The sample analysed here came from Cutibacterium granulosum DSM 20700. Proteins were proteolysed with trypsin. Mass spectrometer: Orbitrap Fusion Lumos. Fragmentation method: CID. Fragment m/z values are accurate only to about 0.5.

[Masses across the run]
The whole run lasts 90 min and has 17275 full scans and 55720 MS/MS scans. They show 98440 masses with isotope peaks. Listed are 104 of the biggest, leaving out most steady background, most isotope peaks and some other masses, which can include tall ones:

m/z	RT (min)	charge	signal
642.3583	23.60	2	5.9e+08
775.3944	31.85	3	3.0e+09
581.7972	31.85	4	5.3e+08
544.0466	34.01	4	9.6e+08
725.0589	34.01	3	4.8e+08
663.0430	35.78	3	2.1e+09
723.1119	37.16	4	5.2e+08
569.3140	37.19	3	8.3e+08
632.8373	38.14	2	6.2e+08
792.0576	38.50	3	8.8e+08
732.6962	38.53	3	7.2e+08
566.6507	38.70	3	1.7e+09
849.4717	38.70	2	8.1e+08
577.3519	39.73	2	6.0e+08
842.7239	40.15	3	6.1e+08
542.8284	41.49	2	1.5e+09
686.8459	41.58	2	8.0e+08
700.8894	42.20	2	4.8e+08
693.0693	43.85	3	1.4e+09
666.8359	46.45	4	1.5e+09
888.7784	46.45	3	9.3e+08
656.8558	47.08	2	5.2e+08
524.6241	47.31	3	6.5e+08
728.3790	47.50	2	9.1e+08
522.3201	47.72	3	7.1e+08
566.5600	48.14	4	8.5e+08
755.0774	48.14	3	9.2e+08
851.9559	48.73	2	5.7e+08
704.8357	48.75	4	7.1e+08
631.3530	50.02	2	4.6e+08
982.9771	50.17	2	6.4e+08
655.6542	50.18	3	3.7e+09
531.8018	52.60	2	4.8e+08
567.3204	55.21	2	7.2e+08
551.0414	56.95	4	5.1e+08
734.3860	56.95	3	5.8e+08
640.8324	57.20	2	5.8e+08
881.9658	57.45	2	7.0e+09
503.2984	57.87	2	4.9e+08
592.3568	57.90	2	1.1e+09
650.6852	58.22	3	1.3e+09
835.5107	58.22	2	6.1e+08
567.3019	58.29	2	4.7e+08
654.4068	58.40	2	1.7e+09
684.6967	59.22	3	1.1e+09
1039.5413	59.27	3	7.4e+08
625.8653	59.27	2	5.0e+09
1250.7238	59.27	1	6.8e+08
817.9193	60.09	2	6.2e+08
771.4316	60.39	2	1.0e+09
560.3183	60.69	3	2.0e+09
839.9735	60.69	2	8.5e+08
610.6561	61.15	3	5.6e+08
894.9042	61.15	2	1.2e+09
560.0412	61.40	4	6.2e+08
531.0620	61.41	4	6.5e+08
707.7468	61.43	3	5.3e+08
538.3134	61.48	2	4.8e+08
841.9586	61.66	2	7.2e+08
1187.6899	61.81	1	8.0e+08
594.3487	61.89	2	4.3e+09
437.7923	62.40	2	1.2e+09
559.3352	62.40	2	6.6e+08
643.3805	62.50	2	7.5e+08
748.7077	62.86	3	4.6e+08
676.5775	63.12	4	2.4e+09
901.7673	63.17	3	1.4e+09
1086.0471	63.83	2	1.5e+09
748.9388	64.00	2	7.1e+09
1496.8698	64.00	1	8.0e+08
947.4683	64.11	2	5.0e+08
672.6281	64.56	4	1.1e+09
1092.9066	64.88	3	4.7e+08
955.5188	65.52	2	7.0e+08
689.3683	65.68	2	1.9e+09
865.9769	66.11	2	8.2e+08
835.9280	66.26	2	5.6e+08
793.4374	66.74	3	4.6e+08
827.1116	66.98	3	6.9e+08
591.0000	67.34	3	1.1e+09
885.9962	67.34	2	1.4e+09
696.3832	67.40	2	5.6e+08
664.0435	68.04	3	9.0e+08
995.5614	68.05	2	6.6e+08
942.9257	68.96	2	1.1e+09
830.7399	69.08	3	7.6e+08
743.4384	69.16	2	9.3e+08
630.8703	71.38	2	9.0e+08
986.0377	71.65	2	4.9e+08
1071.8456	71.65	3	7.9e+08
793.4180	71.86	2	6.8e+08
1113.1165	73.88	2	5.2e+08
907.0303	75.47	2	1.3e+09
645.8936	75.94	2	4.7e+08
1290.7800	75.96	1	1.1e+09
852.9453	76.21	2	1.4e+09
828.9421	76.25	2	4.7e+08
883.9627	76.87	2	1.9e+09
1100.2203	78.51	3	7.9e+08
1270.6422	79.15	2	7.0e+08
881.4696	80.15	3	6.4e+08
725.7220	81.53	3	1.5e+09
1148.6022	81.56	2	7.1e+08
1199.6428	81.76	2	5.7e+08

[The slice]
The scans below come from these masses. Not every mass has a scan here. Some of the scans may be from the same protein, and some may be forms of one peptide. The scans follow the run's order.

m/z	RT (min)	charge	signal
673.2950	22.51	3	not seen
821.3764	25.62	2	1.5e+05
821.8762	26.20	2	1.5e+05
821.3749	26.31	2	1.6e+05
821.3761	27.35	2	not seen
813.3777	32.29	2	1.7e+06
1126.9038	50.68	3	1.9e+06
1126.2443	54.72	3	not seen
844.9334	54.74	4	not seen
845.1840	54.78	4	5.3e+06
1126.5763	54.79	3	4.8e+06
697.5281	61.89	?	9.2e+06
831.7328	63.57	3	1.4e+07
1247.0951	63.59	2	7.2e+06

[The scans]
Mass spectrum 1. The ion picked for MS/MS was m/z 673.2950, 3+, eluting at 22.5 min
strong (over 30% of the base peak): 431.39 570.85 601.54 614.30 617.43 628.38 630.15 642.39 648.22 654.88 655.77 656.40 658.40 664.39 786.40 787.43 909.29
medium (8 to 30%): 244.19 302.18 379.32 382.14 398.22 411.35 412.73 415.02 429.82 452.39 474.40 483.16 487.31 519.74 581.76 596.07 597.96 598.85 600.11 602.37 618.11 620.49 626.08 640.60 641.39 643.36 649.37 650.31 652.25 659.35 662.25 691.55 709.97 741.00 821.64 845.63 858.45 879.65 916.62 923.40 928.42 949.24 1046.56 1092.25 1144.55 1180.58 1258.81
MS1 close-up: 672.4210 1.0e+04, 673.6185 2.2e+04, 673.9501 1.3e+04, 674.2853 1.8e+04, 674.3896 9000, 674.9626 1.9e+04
Peak annotations: no ion series assigned
Putative peptide: unknown

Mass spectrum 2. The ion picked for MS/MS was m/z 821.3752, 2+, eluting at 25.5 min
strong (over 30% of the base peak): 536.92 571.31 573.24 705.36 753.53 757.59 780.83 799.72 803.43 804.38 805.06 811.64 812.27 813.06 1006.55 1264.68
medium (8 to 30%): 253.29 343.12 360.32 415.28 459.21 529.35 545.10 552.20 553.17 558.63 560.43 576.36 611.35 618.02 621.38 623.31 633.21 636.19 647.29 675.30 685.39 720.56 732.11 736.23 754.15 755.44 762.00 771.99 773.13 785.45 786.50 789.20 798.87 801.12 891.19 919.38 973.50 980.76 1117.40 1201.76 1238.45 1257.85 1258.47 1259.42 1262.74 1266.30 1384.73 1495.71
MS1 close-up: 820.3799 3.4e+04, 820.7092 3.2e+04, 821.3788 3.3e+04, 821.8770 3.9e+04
Peak annotations: 360.32 = y3 +NVK, 459.21 = y4 +V, 573.24 = y5 +N, 720.56 = y6 +M(+15.99), 1006.55 = y9 +GQT, 705.36 = y13 2+, 636.19 = b6, 1495.71 = b14, 675.30 = b7-H2O, 812.27 = precursor-H2O 2+
Putative peptide: MTMSGQGQTM(+15.99)NVNVK (99%)
Protein: Lipoprotein (H641_02322, U1FE15)

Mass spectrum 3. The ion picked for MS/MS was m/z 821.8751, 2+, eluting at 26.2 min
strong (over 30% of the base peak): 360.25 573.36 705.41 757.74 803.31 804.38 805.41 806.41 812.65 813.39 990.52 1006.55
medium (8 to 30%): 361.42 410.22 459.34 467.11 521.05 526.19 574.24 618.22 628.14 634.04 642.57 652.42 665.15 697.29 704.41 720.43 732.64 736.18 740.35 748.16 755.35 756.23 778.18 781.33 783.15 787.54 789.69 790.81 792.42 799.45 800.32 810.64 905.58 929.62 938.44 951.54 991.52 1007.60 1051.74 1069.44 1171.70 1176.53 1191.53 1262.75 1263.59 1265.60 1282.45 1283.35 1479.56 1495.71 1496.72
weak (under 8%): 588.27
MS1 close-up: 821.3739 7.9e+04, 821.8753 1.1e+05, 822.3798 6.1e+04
Peak annotations: 360.25 = y3 +NVK, 459.34 = y4 +V, 573.36 = y5 +N, 704.41 = y6 +M, 805.41 = y7 +T, 990.52 = y9 +GQ, 588.27 = y11 2+ +GQ, 1262.75 = y12 +S, 705.41 = y13 2+ +M(+15.99), 467.11 = b4, 938.44 = b9, 1069.44 = b10 +M, 1282.45 = b12 +NV, 1495.71 = b14 +NV, 1265.60 = b12-NH3, 812.65 = precursor-H2O 2+, 361.42 = y3 iso1, 574.24 = y5 iso1, 806.41 = y7 iso1, 991.52 = y9 iso1, 1263.59 = y12 iso1, 1496.72 = b14 iso1
Putative peptide: MTM(+15.99)SGQGQTMNVNVK isolated at M+1 (80%) / M(+15.99)TMSGQGQTMNVNVK isolated at M+1 (20%)
Positional isomers that this scan does not fully resolve.
Protein: Lipoprotein (H641_02322, U1FE15)

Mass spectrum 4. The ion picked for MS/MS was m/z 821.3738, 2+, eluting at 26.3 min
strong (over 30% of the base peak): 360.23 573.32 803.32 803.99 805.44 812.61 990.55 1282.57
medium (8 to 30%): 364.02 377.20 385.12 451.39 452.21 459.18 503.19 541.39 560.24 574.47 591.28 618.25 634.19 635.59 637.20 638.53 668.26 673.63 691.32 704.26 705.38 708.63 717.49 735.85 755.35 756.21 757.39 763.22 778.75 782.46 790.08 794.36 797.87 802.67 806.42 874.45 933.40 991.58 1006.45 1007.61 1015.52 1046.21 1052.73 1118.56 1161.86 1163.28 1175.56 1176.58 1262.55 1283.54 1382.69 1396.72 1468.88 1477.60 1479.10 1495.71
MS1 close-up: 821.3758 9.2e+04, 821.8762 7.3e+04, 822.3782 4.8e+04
Same precursor as scan 2. A modification may sit on another residue here, which would move the fragments between the two sites. Shared peaks include that scan's b14, y3, y4 and y5.
Peak annotations: 360.23 = y3 +NVK, 459.18 = y4 +V, 573.32 = y5 +N, 704.26 = y6 +M, 805.44 = y7 +T, 933.40 = y8 +Q, 990.55 = y9 +G, 1118.56 = y10 +Q, 1175.56 = y11 +G, 1262.55 = y12 +S, 1282.57 = b12, 1396.72 = b13 +N, 1495.71 = b14 +V, 634.19 = b6-H2O, 691.32 = b7-H2O, 1477.60 = b14-H2O, 812.61 = precursor-H2O 2+, 574.47 = y5 iso1, 806.42 = y7 iso1, 991.58 = y9 iso1, 1283.54 = b12 iso1
Putative peptide: MTM(+15.99)SGQGQTMNVNVK (90%) / M(+15.99)TMSGQGQTMNVNVK (5%)
Positional isomers that this scan does not fully resolve.
Protein: Lipoprotein (H641_02322, U1FE15)

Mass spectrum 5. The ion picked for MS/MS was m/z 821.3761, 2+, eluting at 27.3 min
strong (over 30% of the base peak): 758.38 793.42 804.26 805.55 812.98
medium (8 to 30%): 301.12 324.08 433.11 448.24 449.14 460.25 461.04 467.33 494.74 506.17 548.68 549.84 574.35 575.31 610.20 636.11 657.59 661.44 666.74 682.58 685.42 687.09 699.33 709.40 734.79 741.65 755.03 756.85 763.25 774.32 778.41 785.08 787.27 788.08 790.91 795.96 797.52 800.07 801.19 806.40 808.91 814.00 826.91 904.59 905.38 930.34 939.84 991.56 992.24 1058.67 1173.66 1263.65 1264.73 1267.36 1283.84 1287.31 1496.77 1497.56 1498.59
Peak annotations: 805.55 = y7, 709.40 = b7, 449.14 = b4-H2O, 506.17 = b5-H2O, 467.33 = b4 or y8 2+, 806.40 = y7 iso1
Putative peptide: M(+15.99)TMSGQGQTMNVNVK (45%) / MTM(+15.99)SGQGQTMNVNVK (10%)
Positional isomers that this scan does not fully resolve.
Protein: Lipoprotein (H641_02322, U1FE15), if the peptide is right

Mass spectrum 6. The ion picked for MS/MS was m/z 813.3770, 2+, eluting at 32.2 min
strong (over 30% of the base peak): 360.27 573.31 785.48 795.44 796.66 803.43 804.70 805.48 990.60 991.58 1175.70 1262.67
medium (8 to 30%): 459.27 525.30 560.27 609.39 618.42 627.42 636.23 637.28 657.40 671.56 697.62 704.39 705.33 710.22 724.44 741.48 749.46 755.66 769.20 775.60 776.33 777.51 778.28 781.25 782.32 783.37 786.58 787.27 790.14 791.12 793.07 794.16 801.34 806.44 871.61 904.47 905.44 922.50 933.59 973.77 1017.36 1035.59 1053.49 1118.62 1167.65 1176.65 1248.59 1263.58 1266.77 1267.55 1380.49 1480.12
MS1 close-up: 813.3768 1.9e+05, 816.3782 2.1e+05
Compared with scan 4, this peptide measures about 15.99 Da lighter. Recurring here: that scan's y5, y6, y7, y8, y9, y10, y11 and y12. Moved by the same mass: scan 4's b12 to 1266.77, b13 to 1380.49.
Peak annotations: 360.27 = y3 +NVK, 459.27 = y4 +V, 573.31 = y5 +N, 704.39 = y6 +M, 805.48 = y7 +T, 933.59 = y8 +Q, 990.60 = y9 +G, 1118.62 = y10 +Q, 1175.70 = y11 +G, 1262.67 = y12 +S, 697.62 = y13 2+ +M, 636.23 = b6, 922.50 = b9 +GQT, 1053.49 = b10 +M, 1167.65 = b11 +N, 1266.77 = b12 +V, 1380.49 = b13 +N, 618.42 = b6-H2O, 803.43 = b8-H2O, 904.47 = b9-H2O, 1035.59 = b10-H2O, 1248.59 = b12-H2O, 804.70 = precursor-H2O 2+, 705.33 = y6 iso1, 806.44 = y7 iso1, 991.58 = y9 iso1, 1176.65 = y11 iso1, 1263.58 = y12 iso1
Putative peptide: MTMSGQGQTMNVNVK (99%)
Protein: Lipoprotein (H641_02322, U1FE15)

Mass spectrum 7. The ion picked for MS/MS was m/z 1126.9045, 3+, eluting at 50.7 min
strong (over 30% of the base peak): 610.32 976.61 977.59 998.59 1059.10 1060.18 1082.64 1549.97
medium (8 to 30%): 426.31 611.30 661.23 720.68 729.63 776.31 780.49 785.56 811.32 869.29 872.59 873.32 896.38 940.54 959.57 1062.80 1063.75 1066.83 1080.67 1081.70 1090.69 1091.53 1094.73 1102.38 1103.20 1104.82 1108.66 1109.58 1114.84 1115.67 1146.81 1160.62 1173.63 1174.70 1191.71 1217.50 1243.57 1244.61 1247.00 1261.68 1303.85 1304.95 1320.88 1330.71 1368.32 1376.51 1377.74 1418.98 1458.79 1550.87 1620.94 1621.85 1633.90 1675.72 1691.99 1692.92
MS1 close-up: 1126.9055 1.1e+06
Peak annotations: 610.32 = y5, 780.49 = y7 +AV, 976.61 = y9 +PV, 1104.82 = y10 +K, 1191.71 = y11 +S, 1320.88 = y12 +E, 1549.97 = y15 +GGD, 1620.94 = y16 +A, 811.32 = y16 2+, 1691.99 = y17 +A, 896.38 = y18 2+ +V, 1059.10 = y21 2+ +N(+0.98)VL, 1247.00 = y24 2+ +EMN, 1368.32 = y26 2+ +KD, 1418.98 = y27 2+ +T, 959.57 = y9-NH3, 1174.70 = y11-NH3, 426.31 = b5-NH3, 998.59 = y29 3+ or b10-NH3, 611.30 = y5 iso1, 977.59 = y9 iso1, 1550.87 = y15 iso1, 1621.85 = y16 iso1, 1692.92 = y17 iso1
Putative peptide: QVSAGVTKDEMNN(+0.98)VLVAAGGDESKPVAVTFNTK isolated at M+1 (35%) / QVSAGVTKDEMN(+0.98)N(+0.98)VLVAAGGDESKPVAVTFNTK (35%) / Q(+0.98)VSAGVTKDEMN(+0.98)NVLVAAGGDESKPVAVTFNTK (10%)
Protein: Lipoprotein (H641_02322, U1FE15), if the peptide is right

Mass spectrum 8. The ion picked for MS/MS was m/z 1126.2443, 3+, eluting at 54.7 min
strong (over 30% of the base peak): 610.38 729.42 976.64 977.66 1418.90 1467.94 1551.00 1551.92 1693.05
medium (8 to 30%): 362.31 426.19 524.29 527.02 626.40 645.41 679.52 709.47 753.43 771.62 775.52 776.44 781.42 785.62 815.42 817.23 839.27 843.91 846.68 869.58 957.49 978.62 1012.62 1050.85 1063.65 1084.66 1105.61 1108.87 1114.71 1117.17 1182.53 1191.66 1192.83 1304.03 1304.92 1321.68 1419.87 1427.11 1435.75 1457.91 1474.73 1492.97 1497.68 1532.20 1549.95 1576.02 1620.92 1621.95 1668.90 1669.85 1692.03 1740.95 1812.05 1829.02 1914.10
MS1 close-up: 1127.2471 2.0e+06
Peak annotations: 362.31 = y3 +NTK, 610.38 = y5 +TF, 709.47 = y6 +V, 976.64 = y9 +PVA, 1191.66 = y11 +SK, 1435.75 = y13 +DE, 1492.97 = y14 +G, 1549.95 = y15 +G, 775.52 = y15 2+, 1620.92 = y16 +A, 1692.03 = y17 +A, 846.68 = y17 2+, 1304.03 = y25 2+, 1467.94 = y28 2+ +VTK, 1532.20 = y30 2+ +AG, 771.62 = b8, 843.91 = b16 2+, 626.40 = b7-NH3, 1668.90 = b16-NH3, 1084.66 = b22-H2O 2+, 869.58 = b9-NH3 or y25 3+, 977.66 = y9 iso1, 1621.95 = y16 iso1, 1669.85 = b16-NH3 iso1
Putative peptide: QVSAGVTKDEMNNVLVAAGGDESKPVAVTFNTK (90%)
Protein: Lipoprotein (H641_02322, U1FE15)

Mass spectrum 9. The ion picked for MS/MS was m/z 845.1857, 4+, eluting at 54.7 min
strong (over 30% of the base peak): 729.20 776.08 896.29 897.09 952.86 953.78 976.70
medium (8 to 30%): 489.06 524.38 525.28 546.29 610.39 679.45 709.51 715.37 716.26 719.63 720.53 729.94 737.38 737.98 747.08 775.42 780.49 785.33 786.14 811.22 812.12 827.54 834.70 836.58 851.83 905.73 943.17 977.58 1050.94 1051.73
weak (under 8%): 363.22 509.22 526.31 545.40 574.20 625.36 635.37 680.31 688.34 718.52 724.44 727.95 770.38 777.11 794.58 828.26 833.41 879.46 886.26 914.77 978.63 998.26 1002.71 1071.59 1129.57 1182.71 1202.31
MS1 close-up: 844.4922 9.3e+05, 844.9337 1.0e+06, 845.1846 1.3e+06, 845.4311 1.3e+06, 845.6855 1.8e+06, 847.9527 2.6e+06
Peak annotations: 509.22 = y4, 610.39 = y5 +T, 709.51 = y6 +V, 780.49 = y7 +A, 976.70 = y9 +PV, 489.06 = y9 2+, 718.52 = y13 2+, 747.08 = y14 2+ +G, 775.42 = y15 2+ +G, 811.22 = y16 2+ +A, 896.29 = y18 2+ +VA, 952.86 = y19 2+ +L, 737.38 = b14 2+, 914.77 = b18 2+, 943.17 = b19 2+ +G, 524.38 = b6-H2O, 525.28 = b6-NH3, 625.36 = b7-H2O, 1129.57 = b11-NH3, 834.70 = b16-H2O 2+, 905.73 = b18-H2O 2+, 1050.94 = y31 3+ or y21-NH3 2+, 977.58 = y9 iso1
Putative peptide: QVSAGVTKDEMNNVLVAAGGDESKPVAVTFNTK isolated at M+1 (85%) / QVSAGVTKDEMNN(+0.98)VLVAAGGDESKPVAVTFNTK (5%)
Either deamidation, or the instrument picked a heavier isotope.
Protein: Lipoprotein (H641_02322, U1FE15)

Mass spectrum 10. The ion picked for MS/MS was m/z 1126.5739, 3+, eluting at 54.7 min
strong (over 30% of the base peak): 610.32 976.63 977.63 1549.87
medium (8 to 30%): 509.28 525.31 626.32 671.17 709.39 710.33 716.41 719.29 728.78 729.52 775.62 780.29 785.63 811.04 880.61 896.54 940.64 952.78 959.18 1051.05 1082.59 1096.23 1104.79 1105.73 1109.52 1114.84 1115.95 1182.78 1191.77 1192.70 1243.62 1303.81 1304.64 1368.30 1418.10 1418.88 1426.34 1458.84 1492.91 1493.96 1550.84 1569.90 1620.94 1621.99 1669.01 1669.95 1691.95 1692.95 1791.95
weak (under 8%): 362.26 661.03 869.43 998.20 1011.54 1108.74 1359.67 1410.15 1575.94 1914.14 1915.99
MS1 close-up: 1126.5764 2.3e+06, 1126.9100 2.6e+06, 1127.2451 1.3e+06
Peak annotations: 362.26 = y3 +NTK, 509.28 = y4 +F, 610.32 = y5 +T, 709.39 = y6 +V, 976.63 = y9 +PVA, 1104.79 = y10 +K, 1191.77 = y11 +S, 661.03 = y12 2+ +E, 1492.91 = y14 +GD, 1549.87 = y15 +G, 775.62 = y15 2+, 1620.94 = y16 +A, 811.04 = y16 2+, 1691.95 = y17 +A, 952.78 = y19 2+ +LV, 1368.30 = y26 2+, 998.20 = y29 3+ +GVT, 1575.94 = y31 2+ +SA, 1303.81 = y12-NH3, 525.31 = b6-NH3, 626.32 = b7-NH3, 869.43 = b9-NH3, 1243.62 = b12-H2O, 1569.90 = b15-H2O, 1426.34 = b29-H2O 2+, 1418.88 = y27 2+ or y13-NH3, 977.63 = y9 iso1, 1105.73 = y10 iso1, 1192.70 = y11 iso1, 1304.64 = y12-NH3 iso1, 1493.96 = y14 iso1, 1550.84 = y15 iso1, 1621.99 = y16 iso1, 1692.95 = y17 iso1
Putative peptide: QVSAGVTKDEMN(+0.98)NVLVAAGGDESKPVAVTFNTK (20%) / QVSAGVTKDEMNN(+0.98)VLVAAGGDESKPVAVTFNTK (15%) / QVSAGVTKDEMNNVLVAAGGDESKPVAVTFNTK isolated at M+1 (10%)
Protein: Lipoprotein (H641_02322, U1FE15), if the peptide is right

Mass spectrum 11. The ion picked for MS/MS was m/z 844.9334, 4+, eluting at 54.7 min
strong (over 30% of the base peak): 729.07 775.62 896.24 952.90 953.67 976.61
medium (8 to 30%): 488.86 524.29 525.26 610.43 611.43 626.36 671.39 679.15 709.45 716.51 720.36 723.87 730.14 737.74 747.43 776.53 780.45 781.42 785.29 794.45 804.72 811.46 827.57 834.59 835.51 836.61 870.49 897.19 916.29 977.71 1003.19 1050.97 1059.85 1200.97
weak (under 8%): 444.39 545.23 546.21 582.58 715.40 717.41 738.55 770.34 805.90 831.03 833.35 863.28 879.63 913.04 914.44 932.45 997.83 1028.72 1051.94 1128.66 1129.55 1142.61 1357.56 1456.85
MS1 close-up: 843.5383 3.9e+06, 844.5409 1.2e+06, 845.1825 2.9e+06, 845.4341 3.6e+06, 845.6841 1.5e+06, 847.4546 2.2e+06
The same neutral mass as scan 8, in a different charge state and at about the same time. The peaks in common include scan 8's y5, y6, y9 and y15 2+.
Peak annotations: 610.43 = y5, 709.45 = y6 +V, 780.45 = y7 +A, 879.63 = y8 +V, 976.61 = y9 +P, 488.86 = y9 2+, 775.62 = y15 2+, 896.24 = y18 2+ +VAA, 952.90 = y19 2+ +L, 737.74 = b14 2+, 914.44 = b18 2+, 1200.97 = b24 2+, 524.29 = b6-H2O, 525.26 = b6-NH3, 626.36 = b7-NH3, 1129.55 = b11-NH3, 1357.56 = b13-NH3, 1456.85 = b14-NH3, 834.59 = b16-H2O 2+, 1050.97 = y31 3+ or y21-NH3 2+, 781.42 = y7 iso1
Putative peptide: QVSAGVTKDEMNNVLVAAGGDESKPVAVTFNTK (90%)
Protein: Lipoprotein (H641_02322, U1FE15)

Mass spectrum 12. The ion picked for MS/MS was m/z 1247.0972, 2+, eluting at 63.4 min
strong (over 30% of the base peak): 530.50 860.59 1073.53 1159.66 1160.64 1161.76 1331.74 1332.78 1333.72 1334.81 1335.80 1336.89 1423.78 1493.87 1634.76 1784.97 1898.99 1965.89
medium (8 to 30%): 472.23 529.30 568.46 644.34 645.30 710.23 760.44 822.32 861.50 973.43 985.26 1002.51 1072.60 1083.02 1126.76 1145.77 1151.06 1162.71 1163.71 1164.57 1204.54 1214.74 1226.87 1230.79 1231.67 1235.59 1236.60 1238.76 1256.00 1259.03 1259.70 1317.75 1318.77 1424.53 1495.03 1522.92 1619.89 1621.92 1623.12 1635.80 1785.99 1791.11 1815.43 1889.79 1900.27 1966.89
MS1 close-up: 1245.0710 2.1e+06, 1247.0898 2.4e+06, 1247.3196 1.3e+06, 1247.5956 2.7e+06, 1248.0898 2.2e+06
Peak annotations: 529.30 = y4, 644.34 = y5 +D, 860.59 = y7 +TD, 1159.66 = y9 +WL, 1259.03 = y10 +V, 710.23 = b6, 1072.60 = b9 +YQA, 1235.59 = b10 +Y, 1317.75 = b11-NH3, 568.46 = a5, 973.43 = a8 or y8, 861.50 = y7 iso1, 1160.64 = y9 iso1, 1236.60 = b10 iso1
Putative peptide: SDQQHNYQAYVWLTDDQLIR (90%)
Protein: Lipoprotein (H641_02322, U1FE15)

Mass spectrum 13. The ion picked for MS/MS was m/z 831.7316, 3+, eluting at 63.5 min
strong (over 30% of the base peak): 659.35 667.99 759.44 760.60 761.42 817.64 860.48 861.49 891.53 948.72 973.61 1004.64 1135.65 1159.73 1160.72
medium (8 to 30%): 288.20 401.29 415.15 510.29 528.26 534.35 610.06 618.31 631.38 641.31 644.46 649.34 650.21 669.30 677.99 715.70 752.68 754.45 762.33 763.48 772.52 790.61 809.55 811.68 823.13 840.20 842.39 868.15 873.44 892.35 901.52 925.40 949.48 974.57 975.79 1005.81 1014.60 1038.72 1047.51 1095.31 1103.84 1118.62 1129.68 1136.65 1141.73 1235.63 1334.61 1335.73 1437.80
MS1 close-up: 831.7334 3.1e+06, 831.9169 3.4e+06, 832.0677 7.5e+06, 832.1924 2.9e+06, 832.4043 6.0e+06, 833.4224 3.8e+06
Same neutral mass as scan 12, in a different charge state and at about the same time. The peaks in common include scan 12's b10, y5, y7 and y9.
Peak annotations: 288.20 = y2 +IR, 401.29 = y3 +L, 644.46 = y5 +DQ, 759.44 = y6 +D, 860.48 = y7 +T, 973.61 = y8 +L, 1159.73 = y9 +W, 873.44 = b7, 1235.63 = b10 +QAY, 618.31 = b10 2+, 1334.61 = b11 +V, 667.99 = b11 2+, 817.64 = b13 2+ +WL, 868.15 = b14 2+ +T, 925.40 = b15 2+ +D, 1103.84 = b18 2+ +DQL, 760.60 = y6 iso1, 861.49 = y7 iso1, 974.57 = y8 iso1, 1335.73 = b11 iso1
Putative peptide: SDQQHNYQAYVWLTDDQLIR (99%)
Protein: Lipoprotein (H641_02322, U1FE15)

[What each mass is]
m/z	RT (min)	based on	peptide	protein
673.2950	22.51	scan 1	no label	-
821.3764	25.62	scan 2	MTMSGQGQTM(+15.99)NVNVK	Lipoprotein (U1FE15)
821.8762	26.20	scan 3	MTM(+15.99)SGQGQTMNVNVK isolated at M+1 (site uncertain)	Lipoprotein (U1FE15)
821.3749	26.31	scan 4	MTM(+15.99)SGQGQTMNVNVK (site uncertain)	Lipoprotein (U1FE15)
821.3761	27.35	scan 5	M(+15.99)TMSGQGQTMNVNVK (only a guess)	Lipoprotein (U1FE15), if the peptide is right
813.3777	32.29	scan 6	MTMSGQGQTMNVNVK	Lipoprotein (U1FE15)
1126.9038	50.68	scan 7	QVSAGVTKDEMNN(+0.98)VLVAAGGDESKPVAVTFNTK isolated at M+1 (only a guess)	Lipoprotein (U1FE15), if the peptide is right
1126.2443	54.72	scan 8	QVSAGVTKDEMNNVLVAAGGDESKPVAVTFNTK	Lipoprotein (U1FE15)
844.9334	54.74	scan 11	QVSAGVTKDEMNNVLVAAGGDESKPVAVTFNTK	Lipoprotein (U1FE15)
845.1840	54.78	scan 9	QVSAGVTKDEMNNVLVAAGGDESKPVAVTFNTK isolated at M+1	Lipoprotein (U1FE15)
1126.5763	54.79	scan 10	QVSAGVTKDEMN(+0.98)NVLVAAGGDESKPVAVTFNTK (only a guess)	Lipoprotein (U1FE15), if the peptide is right
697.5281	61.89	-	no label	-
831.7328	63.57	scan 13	SDQQHNYQAYVWLTDDQLIR	Lipoprotein (U1FE15)
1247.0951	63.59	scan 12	SDQQHNYQAYVWLTDDQLIR	Lipoprotein (U1FE15)

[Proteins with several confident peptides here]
- Scans 2, 3, 4, 6, 8, 9, 11, 12 and 13: 3 peptides of Lipoprotein (H641_02322, U1FE15). These scans cover residues 105-137, 159-173 and 199-218 of its 243 residues. Scans 5, 7 and 10 may belong here too.